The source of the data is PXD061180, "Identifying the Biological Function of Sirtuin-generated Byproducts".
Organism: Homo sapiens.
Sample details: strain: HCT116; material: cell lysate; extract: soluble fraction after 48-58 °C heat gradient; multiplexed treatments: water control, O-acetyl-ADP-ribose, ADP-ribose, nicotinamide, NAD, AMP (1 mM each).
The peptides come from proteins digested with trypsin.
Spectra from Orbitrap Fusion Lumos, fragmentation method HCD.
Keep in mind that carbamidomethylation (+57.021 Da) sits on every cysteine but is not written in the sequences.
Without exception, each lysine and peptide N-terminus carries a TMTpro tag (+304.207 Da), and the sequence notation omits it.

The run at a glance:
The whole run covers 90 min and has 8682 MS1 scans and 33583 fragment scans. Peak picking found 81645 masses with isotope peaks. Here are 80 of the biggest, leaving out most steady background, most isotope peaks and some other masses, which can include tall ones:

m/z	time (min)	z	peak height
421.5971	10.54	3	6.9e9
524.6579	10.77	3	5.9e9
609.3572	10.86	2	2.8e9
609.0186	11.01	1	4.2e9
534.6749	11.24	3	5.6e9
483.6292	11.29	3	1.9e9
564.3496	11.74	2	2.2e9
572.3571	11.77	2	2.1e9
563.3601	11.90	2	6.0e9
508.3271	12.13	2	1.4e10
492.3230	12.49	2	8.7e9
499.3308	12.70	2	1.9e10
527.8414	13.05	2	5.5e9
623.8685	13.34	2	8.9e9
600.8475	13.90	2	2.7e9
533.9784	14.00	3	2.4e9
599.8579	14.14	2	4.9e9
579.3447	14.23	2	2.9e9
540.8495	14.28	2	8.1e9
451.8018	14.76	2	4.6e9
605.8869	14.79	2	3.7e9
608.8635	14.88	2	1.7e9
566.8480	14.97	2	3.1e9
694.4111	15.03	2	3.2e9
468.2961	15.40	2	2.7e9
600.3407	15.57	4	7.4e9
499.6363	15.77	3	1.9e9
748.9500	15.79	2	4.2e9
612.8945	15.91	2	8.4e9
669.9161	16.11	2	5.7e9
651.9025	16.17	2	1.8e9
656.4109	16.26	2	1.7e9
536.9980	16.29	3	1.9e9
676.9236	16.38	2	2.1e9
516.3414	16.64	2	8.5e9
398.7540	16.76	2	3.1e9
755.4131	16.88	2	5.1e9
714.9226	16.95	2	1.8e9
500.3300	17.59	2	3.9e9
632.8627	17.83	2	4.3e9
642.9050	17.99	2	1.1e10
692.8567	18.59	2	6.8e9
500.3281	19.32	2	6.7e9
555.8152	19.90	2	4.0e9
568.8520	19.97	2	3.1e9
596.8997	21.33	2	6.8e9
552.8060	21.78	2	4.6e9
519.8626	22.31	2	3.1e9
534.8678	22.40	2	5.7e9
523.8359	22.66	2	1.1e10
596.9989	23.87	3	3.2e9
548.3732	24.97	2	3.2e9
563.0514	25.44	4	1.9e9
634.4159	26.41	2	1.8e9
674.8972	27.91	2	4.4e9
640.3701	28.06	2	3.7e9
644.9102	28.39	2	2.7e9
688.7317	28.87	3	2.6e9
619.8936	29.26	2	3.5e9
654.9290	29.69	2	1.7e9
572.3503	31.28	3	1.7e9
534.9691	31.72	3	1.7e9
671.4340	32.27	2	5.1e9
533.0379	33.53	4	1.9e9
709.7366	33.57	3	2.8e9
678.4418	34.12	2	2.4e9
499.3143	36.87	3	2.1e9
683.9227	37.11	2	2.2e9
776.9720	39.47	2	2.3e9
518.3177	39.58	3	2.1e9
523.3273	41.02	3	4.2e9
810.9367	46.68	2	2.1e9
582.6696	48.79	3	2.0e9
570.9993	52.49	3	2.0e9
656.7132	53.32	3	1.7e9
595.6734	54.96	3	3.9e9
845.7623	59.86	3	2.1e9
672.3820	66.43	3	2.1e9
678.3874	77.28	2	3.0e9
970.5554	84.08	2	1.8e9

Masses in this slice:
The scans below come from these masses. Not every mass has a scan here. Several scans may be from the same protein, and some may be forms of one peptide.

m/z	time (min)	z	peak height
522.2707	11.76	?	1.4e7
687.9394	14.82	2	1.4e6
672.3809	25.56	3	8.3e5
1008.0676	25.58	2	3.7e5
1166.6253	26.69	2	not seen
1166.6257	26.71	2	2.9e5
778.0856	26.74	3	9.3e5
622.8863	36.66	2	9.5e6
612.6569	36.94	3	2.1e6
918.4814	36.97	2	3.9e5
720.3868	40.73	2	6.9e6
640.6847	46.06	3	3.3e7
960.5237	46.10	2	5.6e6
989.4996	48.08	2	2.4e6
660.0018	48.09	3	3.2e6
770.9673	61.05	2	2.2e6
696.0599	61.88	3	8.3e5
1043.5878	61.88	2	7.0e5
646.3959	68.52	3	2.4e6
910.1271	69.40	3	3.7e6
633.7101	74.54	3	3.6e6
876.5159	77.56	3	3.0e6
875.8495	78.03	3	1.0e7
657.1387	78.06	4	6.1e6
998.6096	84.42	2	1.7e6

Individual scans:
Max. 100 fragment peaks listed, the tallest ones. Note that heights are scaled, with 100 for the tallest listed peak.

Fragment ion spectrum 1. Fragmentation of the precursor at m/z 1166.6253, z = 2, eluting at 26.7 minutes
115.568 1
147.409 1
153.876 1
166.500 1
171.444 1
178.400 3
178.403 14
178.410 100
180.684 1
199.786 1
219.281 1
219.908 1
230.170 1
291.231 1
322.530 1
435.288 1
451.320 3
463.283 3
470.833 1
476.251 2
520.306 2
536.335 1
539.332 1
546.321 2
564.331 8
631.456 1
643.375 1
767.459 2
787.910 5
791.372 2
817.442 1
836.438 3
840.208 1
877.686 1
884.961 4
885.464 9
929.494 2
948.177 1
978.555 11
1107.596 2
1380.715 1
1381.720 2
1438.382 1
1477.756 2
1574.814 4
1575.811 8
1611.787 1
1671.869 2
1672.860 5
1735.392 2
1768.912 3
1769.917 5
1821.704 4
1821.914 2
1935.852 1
Peak labels: 451.320 [y1+ +K], 767.459 [y4+ +SQT], 978.555 [y6+ +PN], 1107.596 [y7+ +E], 1380.715 [y9+ +SW], 1477.756 [y10+ +P], 1574.814 [y11+ +P], 787.910 [y11++], 1671.869 [y12+ +P], 836.438 [y12++], 1768.912 [y13+ +P], 884.961 [y13++], 463.283 [b2+ +GT], 564.331 [b3+ +T], 546.321 [b3-H2O+], 643.375 [b4-H2O+], 435.288 [a2+], 536.335 [a3+], 476.251 [PPPPS internal], 1381.720 [y9+ isotope], 1575.811 [y11+ isotope], 1769.917 [y13+ isotope]
What it could be:
- GTTPPPPSWEPNSQTK - 0.99

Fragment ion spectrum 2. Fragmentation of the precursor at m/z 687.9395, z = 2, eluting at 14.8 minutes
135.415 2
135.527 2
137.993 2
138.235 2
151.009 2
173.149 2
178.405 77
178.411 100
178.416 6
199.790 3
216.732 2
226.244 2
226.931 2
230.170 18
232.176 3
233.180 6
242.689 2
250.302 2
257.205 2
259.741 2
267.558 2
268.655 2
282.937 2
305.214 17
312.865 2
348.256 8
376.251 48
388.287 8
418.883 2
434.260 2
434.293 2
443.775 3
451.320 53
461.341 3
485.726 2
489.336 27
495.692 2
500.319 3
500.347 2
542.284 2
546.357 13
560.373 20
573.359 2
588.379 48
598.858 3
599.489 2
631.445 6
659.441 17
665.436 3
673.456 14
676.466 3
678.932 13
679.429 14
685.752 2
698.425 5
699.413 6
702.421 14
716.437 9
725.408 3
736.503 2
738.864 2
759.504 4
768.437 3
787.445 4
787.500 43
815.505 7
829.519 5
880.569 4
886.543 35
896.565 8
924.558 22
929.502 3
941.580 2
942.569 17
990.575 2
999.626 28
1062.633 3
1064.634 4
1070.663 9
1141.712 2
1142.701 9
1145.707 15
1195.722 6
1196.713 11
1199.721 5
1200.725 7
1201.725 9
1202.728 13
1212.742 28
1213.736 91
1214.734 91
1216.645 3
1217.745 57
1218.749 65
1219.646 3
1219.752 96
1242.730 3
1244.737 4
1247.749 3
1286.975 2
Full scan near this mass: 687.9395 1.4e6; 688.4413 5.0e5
Peak labels: 451.320 [y1+ +K], 588.379 [y2+ +H], 716.437 [y3+ +Q], 829.519 [y4+ +L], 886.543 [y5+ +G], 443.775 [y5++], 999.626 [y6+ +L], 500.319 [y6++], 376.251 [b1+ +A], 489.336 [b2+ +L], 546.357 [b3+ +G], 659.441 [b4+ +L], 787.500 [b5+ +Q], 924.558 [b6+ +H], 434.293 [y1-NH3+], 698.425 [y3-H2O+], 699.413 [y3-NH3+], 348.256 [a1+], 461.341 [a2+], 631.445 [a4+], 759.504 [a5+], 896.565 [a6+], 678.932 [precursor-H2O++], 679.429 [precursor-NH3++], 305.214 [cleaved tag]
What it could be:
- ALGLQHK - 0.99

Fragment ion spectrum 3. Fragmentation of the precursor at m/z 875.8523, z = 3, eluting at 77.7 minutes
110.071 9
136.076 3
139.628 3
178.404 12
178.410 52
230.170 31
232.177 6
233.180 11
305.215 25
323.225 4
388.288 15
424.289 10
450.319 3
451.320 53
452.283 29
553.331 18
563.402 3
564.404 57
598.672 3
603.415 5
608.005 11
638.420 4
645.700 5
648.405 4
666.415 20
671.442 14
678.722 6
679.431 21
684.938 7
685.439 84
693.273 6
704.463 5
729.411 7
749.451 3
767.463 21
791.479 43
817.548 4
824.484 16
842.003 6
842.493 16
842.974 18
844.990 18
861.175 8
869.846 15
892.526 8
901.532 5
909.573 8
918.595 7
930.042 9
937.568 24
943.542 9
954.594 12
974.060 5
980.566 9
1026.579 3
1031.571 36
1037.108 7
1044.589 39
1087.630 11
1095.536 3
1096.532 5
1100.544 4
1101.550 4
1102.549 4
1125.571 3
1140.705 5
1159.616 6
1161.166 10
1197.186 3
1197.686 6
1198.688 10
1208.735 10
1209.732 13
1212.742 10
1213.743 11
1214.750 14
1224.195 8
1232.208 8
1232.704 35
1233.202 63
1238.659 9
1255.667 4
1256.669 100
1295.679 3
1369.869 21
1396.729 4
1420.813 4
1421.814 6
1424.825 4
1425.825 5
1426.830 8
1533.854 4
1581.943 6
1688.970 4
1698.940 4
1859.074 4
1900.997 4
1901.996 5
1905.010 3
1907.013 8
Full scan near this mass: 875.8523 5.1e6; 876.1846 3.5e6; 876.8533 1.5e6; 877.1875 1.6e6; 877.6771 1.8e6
Peak labels: 451.320 [y1+ +K], 564.404 [y2+ +I], 679.431 [y3+ +D], 842.493 [y4+ +Y], 943.542 [y5+ +T], 1044.589 [y6+ +T], 1159.616 [y7+ +D], 1256.669 [y8+ +P], 1688.970 [y9+ +K], 844.990 [y9++], 901.532 [y10++ +L], 1859.074 [y11+ +G], 930.042 [y11++], 980.566 [y12++ +T], 1037.108 [y13++ +L], 1087.630 [y14++ +T], 452.283 [b1+ +F], 553.331 [b2+ +T], 666.415 [b3+ +L], 767.463 [b4+ +T], 824.484 [b5+ +G], 937.568 [b6+ +L], 1369.869 [b7+ +K], 685.439 [b7++], 1581.943 [b9+ +PD], 791.479 [b9++], 842.003 [b10++ +T], 892.526 [b11++ +T], 974.060 [b12++ +Y], 1031.571 [b13++ +D], 1026.579 [y6-H2O+], 1238.659 [y8-H2O+], 648.405 [b3-H2O+], 749.451 [b4-H2O+], 424.289 [a1+], 638.420 [a3+], 909.573 [a6+], 869.846 [precursor-H2O+++], 603.415 [GLK internal], 693.273 [PDTTYD internal], 704.463 [TGLK internal], 136.076 [imm Y], 305.215 [cleaved tag]
What it could be:
- FTLTGLKPDTTYDIK - 0.99

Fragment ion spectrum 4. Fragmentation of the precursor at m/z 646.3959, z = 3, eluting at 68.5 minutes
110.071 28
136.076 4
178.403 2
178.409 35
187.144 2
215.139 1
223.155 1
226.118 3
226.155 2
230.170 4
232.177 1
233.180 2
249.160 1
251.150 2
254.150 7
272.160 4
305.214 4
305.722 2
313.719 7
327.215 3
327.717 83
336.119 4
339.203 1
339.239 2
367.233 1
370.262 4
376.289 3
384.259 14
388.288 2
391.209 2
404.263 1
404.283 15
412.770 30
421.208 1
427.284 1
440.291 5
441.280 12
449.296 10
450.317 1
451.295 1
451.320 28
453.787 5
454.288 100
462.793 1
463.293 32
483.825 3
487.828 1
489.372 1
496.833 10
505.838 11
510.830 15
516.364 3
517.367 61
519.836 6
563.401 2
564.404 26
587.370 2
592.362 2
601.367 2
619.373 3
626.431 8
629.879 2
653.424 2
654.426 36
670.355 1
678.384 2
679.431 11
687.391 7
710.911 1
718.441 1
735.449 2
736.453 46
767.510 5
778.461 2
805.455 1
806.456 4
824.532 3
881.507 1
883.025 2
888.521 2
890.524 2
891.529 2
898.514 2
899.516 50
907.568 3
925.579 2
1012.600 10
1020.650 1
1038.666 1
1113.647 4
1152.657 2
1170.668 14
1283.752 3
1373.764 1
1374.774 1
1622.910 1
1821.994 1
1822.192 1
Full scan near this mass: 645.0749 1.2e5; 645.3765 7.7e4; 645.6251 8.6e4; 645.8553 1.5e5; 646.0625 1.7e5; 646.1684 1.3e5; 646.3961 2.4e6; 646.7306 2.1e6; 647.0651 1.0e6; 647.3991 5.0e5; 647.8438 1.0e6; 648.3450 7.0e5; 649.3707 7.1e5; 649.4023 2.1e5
Peak labels: 451.320 [y1+ +K], 564.404 [y2+ +L], 679.431 [y3+ +D], 736.453 [y4+ +G], 899.516 [y5+ +Y], 1012.600 [y6+ +I], 1113.647 [y7+ +T], 1170.668 [y8+ +G], 1283.752 [y9+ +I], 710.911 [y10++ +H], 404.283 [b1+ +V], 517.367 [b2+ +L], 654.426 [b3+ +H], 327.717 [b3++], 767.510 [b4+ +I], 384.259 [b4++], 824.532 [b5+ +G], 412.770 [b5++], 925.579 [b6+ +T], 463.293 [b6++], 1038.666 [b7+ +I], 519.836 [b7++], 601.367 [b8++ +Y], 629.879 [b9++ +G], 1373.764 [b10+ +D], 687.391 [b10++], 718.441 [y4-H2O+], 881.507 [y5-H2O+], 1152.657 [y8-H2O+], 907.568 [b6-H2O+], 454.288 [b6-H2O++], 1020.650 [b7-H2O+], 510.830 [b7-H2O++], 592.362 [b8-H2O++], 678.384 [b10-H2O++], 376.289 [a1+], 489.372 [a2+], 626.431 [a3+], 187.144 [TI-CO internal], 215.139 [TI internal], 223.155 [LH-CO internal], 251.150 [LH internal], 254.150 [IGT-H2O internal], 272.160 [IGT internal], 336.119 [YGD internal], 110.071 [imm H], 136.076 [imm Y], 305.214 [cleaved tag], 1374.774 [b10+ isotope]
What it could be:
- VLHIGTIYGDLK - 0.99

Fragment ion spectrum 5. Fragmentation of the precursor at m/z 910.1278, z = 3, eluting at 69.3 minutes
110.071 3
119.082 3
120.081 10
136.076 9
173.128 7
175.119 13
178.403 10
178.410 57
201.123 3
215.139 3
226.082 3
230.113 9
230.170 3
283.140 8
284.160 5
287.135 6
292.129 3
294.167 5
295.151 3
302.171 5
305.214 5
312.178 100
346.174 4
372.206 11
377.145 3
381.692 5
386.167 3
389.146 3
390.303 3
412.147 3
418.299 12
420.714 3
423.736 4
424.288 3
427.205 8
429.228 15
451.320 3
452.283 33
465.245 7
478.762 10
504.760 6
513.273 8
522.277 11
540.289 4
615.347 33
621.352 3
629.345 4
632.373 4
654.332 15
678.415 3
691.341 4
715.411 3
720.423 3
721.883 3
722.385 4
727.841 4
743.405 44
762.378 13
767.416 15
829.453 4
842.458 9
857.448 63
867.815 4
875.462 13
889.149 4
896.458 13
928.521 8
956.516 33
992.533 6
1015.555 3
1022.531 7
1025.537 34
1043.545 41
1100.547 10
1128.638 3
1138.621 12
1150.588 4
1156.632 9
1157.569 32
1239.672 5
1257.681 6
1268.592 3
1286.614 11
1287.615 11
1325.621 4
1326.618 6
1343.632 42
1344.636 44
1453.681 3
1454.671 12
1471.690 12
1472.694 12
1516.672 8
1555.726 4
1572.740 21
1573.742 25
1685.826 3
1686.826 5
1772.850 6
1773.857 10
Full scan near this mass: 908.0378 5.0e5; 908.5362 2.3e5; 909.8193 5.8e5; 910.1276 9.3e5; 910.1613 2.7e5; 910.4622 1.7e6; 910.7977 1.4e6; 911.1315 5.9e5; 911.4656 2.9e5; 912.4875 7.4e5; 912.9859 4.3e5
Peak labels: 175.119 [y1+ +R], 312.178 [y2+ +H], 427.205 [y3+ +D], 540.289 [y4+ +L], 654.332 [y5+ +N], 767.416 [y6+ +I], 896.458 [y7+ +E], 1100.547 [y9+ +GF], 1157.569 [y10+ +G], 1286.614 [y11+ +E], 1343.632 [y12+ +G], 1471.690 [y13+ +Q], 1572.740 [y14+ +T], 1772.850 [y16+ +SI], 452.283 [b1+ +F], 615.347 [b2+ +Y], 743.405 [b3+ +Q], 857.448 [b4+ +N], 956.516 [b5+ +V], 1043.545 [b6+ +S], 1156.632 [b7+ +I], 1257.681 [b8+ +T], 294.167 [y2-H2O+], 295.151 [y2-NH3+], 522.277 [y4-H2O+], 1268.592 [y11-H2O+], 1325.621 [y12-H2O+], 1326.618 [y12-NH3+], 1453.681 [y13-H2O+], 1454.671 [y13-NH3+], 727.841 [y13-NH3++], 1555.726 [y14-NH3+], 1025.537 [b6-H2O+], 1138.621 [b7-H2O+], 1239.672 [b8-H2O+], 424.288 [a1+], 715.411 [a3+], 829.453 [a4+], 928.521 [a5+], 1015.555 [a6+], 1128.638 [a7+], 173.128 [SI-CO internal], 201.123 [SI internal], 215.139 [IT internal], 230.113 [TQ internal], 284.160 [SIT-H2O internal], 287.135 [TQG internal], 292.129 [YQ internal], 302.171 [SIT internal], 110.071 [imm H], 120.081 [imm F], 136.076 [imm Y], 305.214 [cleaved tag], 1287.615 [y11+ isotope], 1344.636 [y12+ isotope], 1472.694 [y13+ isotope], 1573.742 [y14+ isotope], 1773.857 [y16+ isotope]
What it could be:
- FYQNVSITQGEGGFEINLDHR - 0.99

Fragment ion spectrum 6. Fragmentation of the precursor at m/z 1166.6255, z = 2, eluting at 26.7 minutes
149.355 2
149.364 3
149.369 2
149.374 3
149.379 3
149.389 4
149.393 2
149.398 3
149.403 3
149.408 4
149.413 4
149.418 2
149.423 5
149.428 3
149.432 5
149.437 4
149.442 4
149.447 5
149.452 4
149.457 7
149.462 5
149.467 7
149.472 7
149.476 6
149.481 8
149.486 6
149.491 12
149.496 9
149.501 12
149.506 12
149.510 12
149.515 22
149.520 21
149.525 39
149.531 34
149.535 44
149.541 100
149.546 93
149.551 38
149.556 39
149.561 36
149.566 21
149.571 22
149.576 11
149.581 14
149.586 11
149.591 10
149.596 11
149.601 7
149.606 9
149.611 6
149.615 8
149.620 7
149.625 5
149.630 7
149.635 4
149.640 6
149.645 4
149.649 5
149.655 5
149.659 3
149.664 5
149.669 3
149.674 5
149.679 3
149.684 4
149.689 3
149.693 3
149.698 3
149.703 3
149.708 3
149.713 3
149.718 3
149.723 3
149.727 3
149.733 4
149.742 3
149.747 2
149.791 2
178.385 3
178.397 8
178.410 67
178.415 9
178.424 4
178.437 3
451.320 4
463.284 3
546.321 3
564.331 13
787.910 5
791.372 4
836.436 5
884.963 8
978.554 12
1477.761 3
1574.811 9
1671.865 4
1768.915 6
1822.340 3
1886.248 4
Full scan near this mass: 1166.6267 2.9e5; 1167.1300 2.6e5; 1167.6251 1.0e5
The same precursor as scan 1 and at about the same time. Shared peaks include scan 1's y6+, y10+, y11+, y11++, y12+, y12++, y13+ and y13++.
Peak labels: 451.320 [y1+ +K], 978.554 [y6+], 1477.761 [y10+], 1574.811 [y11+ +P], 787.910 [y11++], 1671.865 [y12+ +P], 836.436 [y12++], 1768.915 [y13+ +P], 884.963 [y13++], 463.284 [b2+ +GT], 564.331 [b3+ +T], 546.321 [b3-H2O+]
What it could be:
- GTTPPPPSWEPNSQTK - 0.90

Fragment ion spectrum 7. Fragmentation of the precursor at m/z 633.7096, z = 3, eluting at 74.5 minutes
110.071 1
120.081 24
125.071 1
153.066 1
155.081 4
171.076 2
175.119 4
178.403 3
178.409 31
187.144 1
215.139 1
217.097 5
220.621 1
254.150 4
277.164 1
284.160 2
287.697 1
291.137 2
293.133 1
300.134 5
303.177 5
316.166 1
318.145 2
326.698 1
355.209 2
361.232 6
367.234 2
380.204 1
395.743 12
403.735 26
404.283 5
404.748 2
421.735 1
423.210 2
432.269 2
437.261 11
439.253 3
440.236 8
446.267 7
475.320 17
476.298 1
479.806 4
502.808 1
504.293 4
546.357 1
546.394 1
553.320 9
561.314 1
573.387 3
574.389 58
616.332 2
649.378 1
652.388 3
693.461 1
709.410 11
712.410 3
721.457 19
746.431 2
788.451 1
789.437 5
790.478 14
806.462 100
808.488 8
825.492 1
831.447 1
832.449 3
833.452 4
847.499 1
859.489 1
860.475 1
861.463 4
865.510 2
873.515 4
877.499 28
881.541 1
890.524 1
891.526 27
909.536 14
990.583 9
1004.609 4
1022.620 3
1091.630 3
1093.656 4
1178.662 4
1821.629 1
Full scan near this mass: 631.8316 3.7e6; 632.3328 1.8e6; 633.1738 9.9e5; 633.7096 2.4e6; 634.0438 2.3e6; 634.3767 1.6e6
Peak labels: 175.119 [y1+ +R], 303.177 [y3+ +GA], 440.236 [y4+ +H], 220.621 [y4++], 553.320 [y5+ +L], 277.164 [y5++], 652.388 [y6+ +V], 326.698 [y6++], 709.410 [y7+ +G], 355.209 [y7++], 806.462 [y8+ +P], 403.735 [y8++], 877.499 [y9+ +A], 439.253 [y9++], 990.583 [y10+ +L], 1091.630 [y11+ +T], 1178.662 [y12+ +S], 404.283 [b1+ +V], 475.320 [b2+ +A], 574.389 [b3+ +V], 721.457 [b4+ +F], 808.488 [b5+ +S], 909.536 [b6+ +T], 1022.620 [b7+ +L], 1093.656 [b8+ +A], 423.210 [y4-NH3+], 789.437 [y8-NH3+], 860.475 [y9-NH3+], 790.478 [b5-H2O+], 891.526 [b6-H2O+], 1004.609 [b7-H2O+], 546.394 [a3+], 693.461 [a4+], 881.541 [a6+], 155.081 [PG internal], 187.144 [TL-CO internal], 215.139 [TL internal], 254.150 [PGV internal], 367.234 [PGVL internal], 504.293 [PGVLH internal], 561.314 [PGVLHG internal], 110.071 [imm H], 120.081 [imm F]
What it could be:
- VAVFSTLAPGVLHGAR - 0.99

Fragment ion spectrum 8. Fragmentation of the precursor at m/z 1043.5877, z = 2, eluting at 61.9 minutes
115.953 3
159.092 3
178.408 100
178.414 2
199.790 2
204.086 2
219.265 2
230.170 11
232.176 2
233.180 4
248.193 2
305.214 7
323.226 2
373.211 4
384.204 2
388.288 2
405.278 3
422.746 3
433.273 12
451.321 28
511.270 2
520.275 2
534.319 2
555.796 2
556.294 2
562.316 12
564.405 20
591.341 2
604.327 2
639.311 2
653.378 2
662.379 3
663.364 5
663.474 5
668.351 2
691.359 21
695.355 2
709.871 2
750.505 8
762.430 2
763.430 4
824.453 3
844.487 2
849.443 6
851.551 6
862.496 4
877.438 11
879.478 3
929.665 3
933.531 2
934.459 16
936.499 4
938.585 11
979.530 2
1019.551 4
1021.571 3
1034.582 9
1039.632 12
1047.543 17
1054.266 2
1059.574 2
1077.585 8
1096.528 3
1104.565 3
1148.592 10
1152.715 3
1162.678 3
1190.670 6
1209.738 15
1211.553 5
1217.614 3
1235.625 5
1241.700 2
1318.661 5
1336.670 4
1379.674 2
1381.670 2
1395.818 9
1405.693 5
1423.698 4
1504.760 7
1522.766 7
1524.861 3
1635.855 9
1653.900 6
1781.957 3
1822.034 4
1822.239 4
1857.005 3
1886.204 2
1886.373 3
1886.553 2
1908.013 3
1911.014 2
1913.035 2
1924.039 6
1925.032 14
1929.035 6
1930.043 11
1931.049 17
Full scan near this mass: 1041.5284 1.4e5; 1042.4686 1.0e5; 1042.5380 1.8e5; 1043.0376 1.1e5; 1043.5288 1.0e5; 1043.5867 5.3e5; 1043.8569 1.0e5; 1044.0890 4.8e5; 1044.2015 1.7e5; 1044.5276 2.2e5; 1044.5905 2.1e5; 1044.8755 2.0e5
Peak labels: 451.321 [y1+ +K], 564.405 [y2+ +L], 663.474 [y3+ +V], 750.505 [y4+ +S], 851.551 [y5+ +T], 938.585 [y6+ +S], 1039.632 [y7+ +T], 1152.715 [y8+ +L], 1209.738 [y9+ +G], 1395.818 [y10+ +W], 1524.861 [y11+ +E], 1653.900 [y12+ +E], 433.273 [b1+ +Q], 562.316 [b2+ +E], 691.359 [b3+ +E], 877.438 [b4+ +W], 934.459 [b5+ +G], 1047.543 [b6+ +L], 1148.592 [b7+ +T], 1235.625 [b8+ +S], 1336.670 [b9+ +T], 1423.698 [b10+ +S], 1522.766 [b11+ +V], 1635.855 [b12+ +L], 1217.614 [b8-H2O+], 1318.661 [b9-H2O+], 1405.693 [b10-H2O+], 1504.760 [b11-H2O+], 405.278 [a1+], 534.319 [a2+], 663.364 [a3+], 849.443 [a4+], 1019.551 [a6+], 1034.582 [precursor-H2O++], 159.092 [imm W], 305.214 [cleaved tag]
What it could be:
- QEEWGLTSTSVLK - 0.99

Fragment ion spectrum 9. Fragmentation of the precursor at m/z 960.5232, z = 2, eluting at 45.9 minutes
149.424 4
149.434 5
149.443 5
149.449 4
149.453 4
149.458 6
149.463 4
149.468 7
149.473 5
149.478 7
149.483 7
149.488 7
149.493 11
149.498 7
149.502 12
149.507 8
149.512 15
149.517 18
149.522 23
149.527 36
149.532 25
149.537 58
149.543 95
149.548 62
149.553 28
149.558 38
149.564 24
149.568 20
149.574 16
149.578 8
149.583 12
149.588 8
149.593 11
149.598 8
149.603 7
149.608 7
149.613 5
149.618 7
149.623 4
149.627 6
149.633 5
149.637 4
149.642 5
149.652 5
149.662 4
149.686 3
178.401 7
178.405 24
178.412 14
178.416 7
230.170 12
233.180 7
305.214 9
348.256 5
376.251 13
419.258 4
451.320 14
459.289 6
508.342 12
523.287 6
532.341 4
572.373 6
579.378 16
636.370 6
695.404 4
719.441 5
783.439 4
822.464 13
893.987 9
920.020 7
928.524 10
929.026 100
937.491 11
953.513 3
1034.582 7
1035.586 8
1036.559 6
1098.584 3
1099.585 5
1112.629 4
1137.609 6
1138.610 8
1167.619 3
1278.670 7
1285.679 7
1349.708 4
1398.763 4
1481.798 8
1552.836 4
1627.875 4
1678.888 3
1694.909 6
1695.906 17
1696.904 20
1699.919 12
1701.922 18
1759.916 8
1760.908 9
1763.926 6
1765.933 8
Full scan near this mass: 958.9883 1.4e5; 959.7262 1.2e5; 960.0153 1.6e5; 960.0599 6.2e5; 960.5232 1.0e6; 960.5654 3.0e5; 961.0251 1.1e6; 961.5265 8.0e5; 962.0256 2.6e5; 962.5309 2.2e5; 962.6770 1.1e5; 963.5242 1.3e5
Peak labels: 451.320 [y1+ +K], 508.342 [y2+ +G], 579.378 [y3+ +A], 822.464 [y5+ +NE], 937.491 [y6+ +D], 1036.559 [y7+ +V], 1137.609 [y8+ +T], 376.251 [b1+ +A], 523.287 [b2+ +M(ox)], 636.370 [b3+ +L], 783.439 [b4+ +F], 1098.584 [b7+ +TVD], 459.289 [b2-CH4SO+], 572.373 [b3-CH4SO+], 719.441 [b4-CH4SO+], 1034.582 [b7-CH4SO+], 348.256 [a1+], 928.524 [precursor-CH4SO++], 305.214 [cleaved tag], 1035.586 [b7-CH4SO+ isotope]
What it could be:
- AM(ox)LFTVDNEAGK - 0.90

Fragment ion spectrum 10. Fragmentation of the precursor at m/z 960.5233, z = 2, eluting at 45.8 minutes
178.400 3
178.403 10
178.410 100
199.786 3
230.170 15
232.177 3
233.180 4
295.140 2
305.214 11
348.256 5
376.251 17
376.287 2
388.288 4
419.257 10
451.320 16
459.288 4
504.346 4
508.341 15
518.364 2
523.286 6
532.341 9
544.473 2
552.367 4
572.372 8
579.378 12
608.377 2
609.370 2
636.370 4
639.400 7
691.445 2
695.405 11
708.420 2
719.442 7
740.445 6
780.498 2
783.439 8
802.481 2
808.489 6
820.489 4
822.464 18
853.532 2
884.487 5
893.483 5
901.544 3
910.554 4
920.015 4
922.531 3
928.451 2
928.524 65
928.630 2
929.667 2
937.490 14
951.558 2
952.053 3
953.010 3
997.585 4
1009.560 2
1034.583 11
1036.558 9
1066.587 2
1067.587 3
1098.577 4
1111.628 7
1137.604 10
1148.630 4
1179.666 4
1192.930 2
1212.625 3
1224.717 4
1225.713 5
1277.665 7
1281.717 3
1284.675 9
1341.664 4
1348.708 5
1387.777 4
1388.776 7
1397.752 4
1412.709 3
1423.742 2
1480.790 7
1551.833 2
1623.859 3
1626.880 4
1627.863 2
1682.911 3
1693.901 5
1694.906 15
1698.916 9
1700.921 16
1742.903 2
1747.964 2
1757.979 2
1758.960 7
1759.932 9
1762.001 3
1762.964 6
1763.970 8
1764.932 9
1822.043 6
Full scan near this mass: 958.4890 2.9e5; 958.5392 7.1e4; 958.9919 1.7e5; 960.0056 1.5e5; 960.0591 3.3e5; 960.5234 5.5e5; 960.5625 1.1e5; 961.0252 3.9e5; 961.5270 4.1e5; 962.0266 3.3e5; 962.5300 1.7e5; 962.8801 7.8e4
Same precursor as scan 9 and at about the same time. Recurring here: that scan's b7+, y1+, y2+, y3+, y5+, y6+, y7+ and y8+.
Peak labels: 451.320 [y1+ +K], 508.341 [y2+ +G], 579.378 [y3+ +A], 708.420 [y4+ +E], 822.464 [y5+ +N], 937.490 [y6+ +D], 1036.558 [y7+ +V], 1137.604 [y8+ +T], 1284.675 [y9+ +F], 1397.752 [y10+ +L], 376.251 [b1+ +A], 523.286 [b2+ +M(ox)], 636.370 [b3+ +L], 783.439 [b4+ +F], 884.487 [b5+ +T], 1098.577 [b7+ +VD], 1212.625 [b8+ +N], 1341.664 [b9+ +E], 1412.709 [b10+ +A], 1480.790 [y11-CH4SO+], 459.288 [b2-CH4SO+], 572.372 [b3-CH4SO+], 719.442 [b4-CH4SO+], 820.489 [b5-CH4SO+], 1034.583 [b7-CH4SO+], 1148.630 [b8-CH4SO+], 1277.665 [b9-CH4SO+], 1348.708 [b10-CH4SO+], 348.256 [a1+], 608.377 [a3+], 928.524 [precursor-CH4SO++], 305.214 [cleaved tag]
What it could be:
- AM(ox)LFTVDNEAGK - 0.99

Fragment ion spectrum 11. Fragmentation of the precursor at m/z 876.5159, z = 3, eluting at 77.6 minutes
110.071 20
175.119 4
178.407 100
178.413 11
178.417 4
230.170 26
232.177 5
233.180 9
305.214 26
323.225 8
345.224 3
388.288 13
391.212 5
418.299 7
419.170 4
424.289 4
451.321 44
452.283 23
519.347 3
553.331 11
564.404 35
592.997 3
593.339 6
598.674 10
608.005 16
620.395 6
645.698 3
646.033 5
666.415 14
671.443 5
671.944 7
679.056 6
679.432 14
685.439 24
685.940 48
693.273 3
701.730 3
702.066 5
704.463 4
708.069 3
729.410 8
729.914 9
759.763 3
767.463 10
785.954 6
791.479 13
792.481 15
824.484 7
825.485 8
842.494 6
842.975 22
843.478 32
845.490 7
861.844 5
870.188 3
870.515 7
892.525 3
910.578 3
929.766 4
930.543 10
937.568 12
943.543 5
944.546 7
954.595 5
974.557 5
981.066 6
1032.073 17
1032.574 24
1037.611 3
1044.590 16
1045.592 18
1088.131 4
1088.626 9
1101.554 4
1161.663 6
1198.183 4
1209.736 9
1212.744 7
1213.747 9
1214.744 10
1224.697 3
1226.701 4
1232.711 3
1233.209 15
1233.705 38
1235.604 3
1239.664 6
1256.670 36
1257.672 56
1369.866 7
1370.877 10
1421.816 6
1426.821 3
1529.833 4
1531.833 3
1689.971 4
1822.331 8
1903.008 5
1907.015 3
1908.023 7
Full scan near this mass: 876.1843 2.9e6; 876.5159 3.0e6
Peak labels: 451.321 [y1+ +K], 564.404 [y2+ +I], 679.432 [y3+ +D], 842.494 [y4+ +Y], 943.543 [y5+ +T], 1044.590 [y6+ +T], 1256.670 [y8+ +PD], 452.283 [b1+ +F], 553.331 [b2+ +T], 666.415 [b3+ +L], 767.463 [b4+ +T], 824.484 [b5+ +G], 937.568 [b6+ +L], 1369.866 [b7+ +K], 685.439 [b7++], 791.479 [b9++ +PD], 892.525 [b11++ +TT], 424.289 [a1+], 693.273 [PDTTYD internal], 704.463 [TGLK internal], 305.214 [cleaved tag], 685.940 [b7++ isotope], 825.485 [b5+ isotope], 944.546 [y5+ isotope], 1045.592 [y6+ isotope], 1257.672 [y8+ isotope], 1370.877 [b7+ isotope]
What it could be:
- FTLTGLKPDTTYDIK selected as M+2 - 0.99

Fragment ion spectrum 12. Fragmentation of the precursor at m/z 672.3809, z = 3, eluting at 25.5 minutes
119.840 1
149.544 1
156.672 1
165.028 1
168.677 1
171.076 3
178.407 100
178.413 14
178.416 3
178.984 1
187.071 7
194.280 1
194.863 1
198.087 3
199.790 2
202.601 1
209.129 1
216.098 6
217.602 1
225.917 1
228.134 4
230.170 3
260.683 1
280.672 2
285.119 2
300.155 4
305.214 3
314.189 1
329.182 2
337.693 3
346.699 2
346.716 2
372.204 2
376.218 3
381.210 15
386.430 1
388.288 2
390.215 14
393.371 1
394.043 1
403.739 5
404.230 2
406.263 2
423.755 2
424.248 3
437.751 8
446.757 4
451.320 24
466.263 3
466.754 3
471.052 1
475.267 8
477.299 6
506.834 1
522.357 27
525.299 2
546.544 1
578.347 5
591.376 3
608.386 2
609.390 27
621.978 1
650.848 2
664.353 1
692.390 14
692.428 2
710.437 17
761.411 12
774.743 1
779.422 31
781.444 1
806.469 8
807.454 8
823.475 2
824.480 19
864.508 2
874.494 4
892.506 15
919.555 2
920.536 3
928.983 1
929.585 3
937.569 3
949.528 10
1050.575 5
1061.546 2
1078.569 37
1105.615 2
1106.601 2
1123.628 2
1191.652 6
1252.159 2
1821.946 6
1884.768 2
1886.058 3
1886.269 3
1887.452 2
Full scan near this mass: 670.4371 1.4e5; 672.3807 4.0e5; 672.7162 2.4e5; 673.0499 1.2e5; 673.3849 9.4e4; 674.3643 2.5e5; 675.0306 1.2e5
Peak labels: 451.320 [y1+ +K], 522.357 [y2+ +A], 609.390 [y3+ +S], 710.437 [y4+ +T], 824.480 [y5+ +N], 937.569 [y6+ +I], 1123.628 [y8+ +GE], 406.263 [b1+ +T], 477.299 [b2+ +A], 578.347 [b3+ +T], 692.390 [b4+ +N], 779.422 [b5+ +S], 892.506 [b6+ +L], 949.528 [b7+ +G], 1078.569 [b8+ +E], 1191.652 [b9+ +I], 591.376 [y3-H2O+], 692.428 [y4-H2O+], 346.716 [y4-H2O++], 806.469 [y5-H2O+], 807.454 [y5-NH3+], 403.739 [y5-H2O++], 404.230 [y5-NH3++], 919.555 [y6-H2O+], 920.536 [y6-NH3+], 525.299 [y7-NH3++], 1105.615 [y8-H2O+], 1106.601 [y8-NH3+], 761.411 [b5-H2O+], 874.494 [b6-H2O+], 1061.546 [b8-NH3+], 864.508 [a6+], 1050.575 [a8+], 187.071 [GE internal], 198.087 [TN-H2O internal], 216.098 [TN internal], 228.134 [IN internal], 300.155 [LGE internal], 329.182 [INT internal], 305.214 [cleaved tag]
What it could be:
- TATNSLGEINTSAK - 0.99

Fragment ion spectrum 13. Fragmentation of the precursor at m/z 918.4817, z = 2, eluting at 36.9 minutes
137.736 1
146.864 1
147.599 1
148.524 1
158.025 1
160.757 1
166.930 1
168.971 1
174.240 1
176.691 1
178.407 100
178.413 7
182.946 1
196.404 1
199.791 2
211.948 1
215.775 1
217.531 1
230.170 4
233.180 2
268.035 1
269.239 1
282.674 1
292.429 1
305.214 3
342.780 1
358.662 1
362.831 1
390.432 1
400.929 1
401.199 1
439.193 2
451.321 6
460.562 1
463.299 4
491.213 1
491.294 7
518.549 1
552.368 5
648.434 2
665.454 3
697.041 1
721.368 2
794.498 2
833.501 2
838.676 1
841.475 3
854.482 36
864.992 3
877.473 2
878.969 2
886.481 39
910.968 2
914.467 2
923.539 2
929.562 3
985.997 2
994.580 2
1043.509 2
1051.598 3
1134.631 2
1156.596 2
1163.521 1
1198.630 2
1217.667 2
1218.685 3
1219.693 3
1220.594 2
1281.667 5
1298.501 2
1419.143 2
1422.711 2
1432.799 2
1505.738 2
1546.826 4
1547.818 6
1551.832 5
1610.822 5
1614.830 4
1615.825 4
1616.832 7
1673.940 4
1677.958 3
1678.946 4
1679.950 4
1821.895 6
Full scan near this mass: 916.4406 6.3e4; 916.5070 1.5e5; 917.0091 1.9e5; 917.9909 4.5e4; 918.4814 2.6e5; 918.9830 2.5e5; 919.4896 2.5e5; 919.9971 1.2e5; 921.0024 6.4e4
Peak labels: 451.321 [y1+ +K], 552.368 [y2+ +T], 665.454 [y3+ +L], 794.498 [y4+ +E], 923.539 [y5+ +E], 994.580 [y6+ +A], 1051.598 [y7+ +G], 1198.630 [y8+ +M(ox)], 491.294 [b1+ +W], 1134.631 [y8-CH4SO+], 1281.667 [y9-CH4SO+], 721.368 [b3-CH4SO+], 1220.594 [b8-CH4SO+], 463.299 [a1+], 886.481 [precursor-CH4SO++], 305.214 [cleaved tag]
What it could be:
- WM(ox)M(ox)GAEELTK - 0.90

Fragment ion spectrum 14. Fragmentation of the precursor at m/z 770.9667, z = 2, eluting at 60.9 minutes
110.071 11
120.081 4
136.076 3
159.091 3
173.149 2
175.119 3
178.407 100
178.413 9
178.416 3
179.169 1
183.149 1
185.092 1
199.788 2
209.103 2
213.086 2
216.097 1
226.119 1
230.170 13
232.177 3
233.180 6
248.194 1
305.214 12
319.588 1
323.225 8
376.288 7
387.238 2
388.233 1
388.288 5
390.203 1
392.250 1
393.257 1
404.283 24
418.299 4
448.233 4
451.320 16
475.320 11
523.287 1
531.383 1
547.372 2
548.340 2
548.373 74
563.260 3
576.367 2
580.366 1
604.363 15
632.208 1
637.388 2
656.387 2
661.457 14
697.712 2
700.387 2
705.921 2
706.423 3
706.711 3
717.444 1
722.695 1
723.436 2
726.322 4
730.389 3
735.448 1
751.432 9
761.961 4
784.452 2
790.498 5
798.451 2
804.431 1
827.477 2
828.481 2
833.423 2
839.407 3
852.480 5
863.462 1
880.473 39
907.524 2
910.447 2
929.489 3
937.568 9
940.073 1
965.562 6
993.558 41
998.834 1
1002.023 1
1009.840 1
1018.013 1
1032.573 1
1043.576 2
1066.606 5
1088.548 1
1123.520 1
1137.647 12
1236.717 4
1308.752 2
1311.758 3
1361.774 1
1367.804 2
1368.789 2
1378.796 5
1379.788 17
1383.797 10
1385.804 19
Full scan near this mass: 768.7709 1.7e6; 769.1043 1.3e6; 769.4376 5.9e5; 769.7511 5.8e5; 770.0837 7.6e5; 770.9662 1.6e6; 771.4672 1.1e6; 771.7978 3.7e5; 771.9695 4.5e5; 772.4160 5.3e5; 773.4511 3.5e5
Peak labels: 451.320 [y1+ +K], 548.373 [y2+ +P], 661.457 [y3+ +L], 790.498 [y4+ +E], 937.568 [y5+ +F], 1066.606 [y6+ +E], 1137.647 [y7+ +A], 404.283 [b1+ +V], 475.320 [b2+ +A], 604.363 [b3+ +E], 751.432 [b4+ +F], 880.473 [b5+ +E], 993.558 [b6+ +L], 387.238 [y4-NH3++], 376.288 [a1+], 576.367 [a3+], 723.436 [a4+], 852.480 [a5+], 965.562 [a6+], 761.961 [precursor-H2O++], 390.203 [FEL internal], 120.081 [imm F], 305.214 [cleaved tag]
What it could be:
- VAEFELPK - 0.99

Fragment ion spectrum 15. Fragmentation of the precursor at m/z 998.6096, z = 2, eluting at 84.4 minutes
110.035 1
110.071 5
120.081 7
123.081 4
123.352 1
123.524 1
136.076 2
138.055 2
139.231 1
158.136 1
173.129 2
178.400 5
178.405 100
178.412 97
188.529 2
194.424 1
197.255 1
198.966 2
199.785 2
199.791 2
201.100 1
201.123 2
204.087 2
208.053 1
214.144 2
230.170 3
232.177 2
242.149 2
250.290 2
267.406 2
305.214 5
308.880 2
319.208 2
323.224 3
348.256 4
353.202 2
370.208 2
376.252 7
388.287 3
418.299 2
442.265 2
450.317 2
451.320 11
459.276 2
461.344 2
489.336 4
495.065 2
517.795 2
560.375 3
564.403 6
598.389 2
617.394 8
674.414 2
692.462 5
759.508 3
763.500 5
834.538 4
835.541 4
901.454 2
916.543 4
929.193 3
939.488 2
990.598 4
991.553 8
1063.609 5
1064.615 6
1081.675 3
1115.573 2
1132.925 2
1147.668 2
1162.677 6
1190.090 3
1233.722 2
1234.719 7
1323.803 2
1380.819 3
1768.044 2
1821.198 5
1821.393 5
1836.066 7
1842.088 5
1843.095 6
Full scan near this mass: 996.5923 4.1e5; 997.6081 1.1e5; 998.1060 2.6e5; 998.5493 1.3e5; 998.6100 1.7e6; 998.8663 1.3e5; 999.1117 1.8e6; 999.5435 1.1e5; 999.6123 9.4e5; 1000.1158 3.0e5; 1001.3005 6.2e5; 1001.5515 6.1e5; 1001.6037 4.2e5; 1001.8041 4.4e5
Peak labels: 451.320 [y1+ +K], 564.403 [y2+ +L], 692.462 [y3+ +Q], 763.500 [y4+ +A], 834.538 [y5+ +A], 376.252 [b1+ +A], 489.336 [b2+ +L], 617.394 [b3+ +Q], 674.414 [b4+ +G], 916.543 [b6+ +IE], 1063.609 [b7+ +F], 1162.677 [b8+ +V], 1233.722 [b9+ +A], 348.256 [a1+], 461.344 [a2+], 120.081 [imm F], 305.214 [cleaved tag], 835.541 [y5+ isotope], 1064.615 [b7+ isotope]
What it could be:
- ALQGIEFVAAQLK - 0.99

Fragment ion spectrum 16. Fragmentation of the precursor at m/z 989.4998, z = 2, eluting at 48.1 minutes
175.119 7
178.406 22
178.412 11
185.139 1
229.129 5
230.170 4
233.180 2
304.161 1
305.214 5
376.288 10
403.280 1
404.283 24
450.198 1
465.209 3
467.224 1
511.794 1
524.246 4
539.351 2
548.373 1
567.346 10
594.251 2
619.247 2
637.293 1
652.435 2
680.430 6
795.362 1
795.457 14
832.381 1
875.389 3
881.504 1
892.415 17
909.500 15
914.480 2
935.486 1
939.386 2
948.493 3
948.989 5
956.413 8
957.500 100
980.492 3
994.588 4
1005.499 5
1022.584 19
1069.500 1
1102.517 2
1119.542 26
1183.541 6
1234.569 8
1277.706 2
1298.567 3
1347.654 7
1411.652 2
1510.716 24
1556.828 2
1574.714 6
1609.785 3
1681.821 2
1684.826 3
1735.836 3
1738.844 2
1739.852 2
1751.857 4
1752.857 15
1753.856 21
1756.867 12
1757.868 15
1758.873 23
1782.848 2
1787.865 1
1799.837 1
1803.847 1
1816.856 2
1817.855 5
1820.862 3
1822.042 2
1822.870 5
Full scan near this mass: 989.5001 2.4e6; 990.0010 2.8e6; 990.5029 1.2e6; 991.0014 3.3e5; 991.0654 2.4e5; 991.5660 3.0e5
Peak labels: 175.119 [y1+ +R], 304.161 [y2+ +E], 467.224 [y3+ +Y], 956.413 [y8+], 1069.500 [y9+ +L], 1183.541 [y10+ +N], 1298.567 [y11+ +D], 1411.652 [y12+ +L], 1574.714 [y13+ +Y], 404.283 [b1+ +V], 567.346 [b2+ +Y], 680.430 [b3+ +L], 795.457 [b4+ +D], 909.500 [b5+ +N], 1022.584 [b6+ +L], 1277.706 [b9+ +PSA], 450.198 [y3-NH3+], 637.293 [y5-CH4SO+], 795.362 [y7-CH4SO+], 892.415 [y8-CH4SO+], 939.386 [y8-NH3+], 1005.499 [y9-CH4SO+], 1119.542 [y10-CH4SO+], 1234.569 [y11-CH4SO+], 1347.654 [y12-CH4SO+], 1510.716 [y13-CH4SO+], 376.288 [a1+], 539.351 [a2+], 652.435 [a3+], 881.504 [a5+], 994.588 [a6+], 957.500 [precursor-CH4SO++], 980.492 [precursor-H2O++], 305.214 [cleaved tag]
What it could be:
- VYLDNLPSASM(ox)YER - 0.99

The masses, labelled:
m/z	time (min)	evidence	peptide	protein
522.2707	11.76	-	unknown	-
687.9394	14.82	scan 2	ALGLQHK	R3HCC1
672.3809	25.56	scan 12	TATNSLGEINTSAK	PTPRF
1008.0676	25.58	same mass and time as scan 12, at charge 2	TATNSLGEINTSAK	PTPRF
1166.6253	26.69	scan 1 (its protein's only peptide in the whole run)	GTTPPPPSWEPNSQTK	LATS1 (rests on one peptide)
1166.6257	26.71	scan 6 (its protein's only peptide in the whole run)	GTTPPPPSWEPNSQTK	LATS1 (rests on one peptide)
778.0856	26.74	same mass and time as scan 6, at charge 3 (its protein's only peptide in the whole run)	GTTPPPPSWEPNSQTK	LATS1 (rests on one peptide)
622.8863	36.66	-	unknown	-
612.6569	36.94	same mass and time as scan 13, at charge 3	WM(ox)M(ox)GAEELTK	PTPRF
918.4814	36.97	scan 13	WM(ox)M(ox)GAEELTK	PTPRF
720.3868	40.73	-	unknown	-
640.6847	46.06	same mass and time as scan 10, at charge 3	AM(ox)LFTVDNEAGK	AARS1
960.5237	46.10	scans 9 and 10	AM(ox)LFTVDNEAGK	AARS1
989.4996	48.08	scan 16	VYLDNLPSASM(ox)YER	PPWD1
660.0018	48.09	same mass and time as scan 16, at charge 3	VYLDNLPSASM(ox)YER	PPWD1
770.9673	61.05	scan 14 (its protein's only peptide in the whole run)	VAEFELPK	IGBP1 (rests on one peptide)
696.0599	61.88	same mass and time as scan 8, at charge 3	QEEWGLTSTSVLK	R3HCC1
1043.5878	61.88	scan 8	QEEWGLTSTSVLK	R3HCC1
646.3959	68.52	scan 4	VLHIGTIYGDLK	AARS1
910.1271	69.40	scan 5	FYQNVSITQGEGGFEINLDHR	ATPAF2
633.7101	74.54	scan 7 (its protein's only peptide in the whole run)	VAVFSTLAPGVLHGAR	WDR73 (rests on one peptide)
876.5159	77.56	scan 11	FTLTGLKPDTTYDIK selected as M+2	PTPRF
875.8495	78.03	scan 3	FTLTGLKPDTTYDIK	PTPRF
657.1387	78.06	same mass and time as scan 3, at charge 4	FTLTGLKPDTTYDIK	PTPRF
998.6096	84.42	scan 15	ALQGIEFVAAQLK	ATPAF2

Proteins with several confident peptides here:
- Scans 2 and 8: 2 peptides of R3H and coiled-coil domain-containing protein 1 (R3HCC1, Q9Y3T6). These scans cover residues 146-158 and 421-427 of its 440 residues.
- Scans 3, 11, 12 and 13: 3 peptides of Receptor-type tyrosine-protein phosphatase F (PTPRF, P10586). These scans cover residues 108-121, 265-274 and 973-987 of its 1907 residues.
- Scans 4, 9 and 10: 2 peptides of Alanine--tRNA ligase, cytoplasmic (AARS1, P49588). These scans cover residues 573-584 and 887-898 of its 968 residues.
- Scans 5 and 15: 2 peptides of ATP synthase mitochondrial F1 complex assembly factor 2 (ATPAF2, Q8N5M1). These scans cover residues 49-69 and 203-215 of its 289 residues.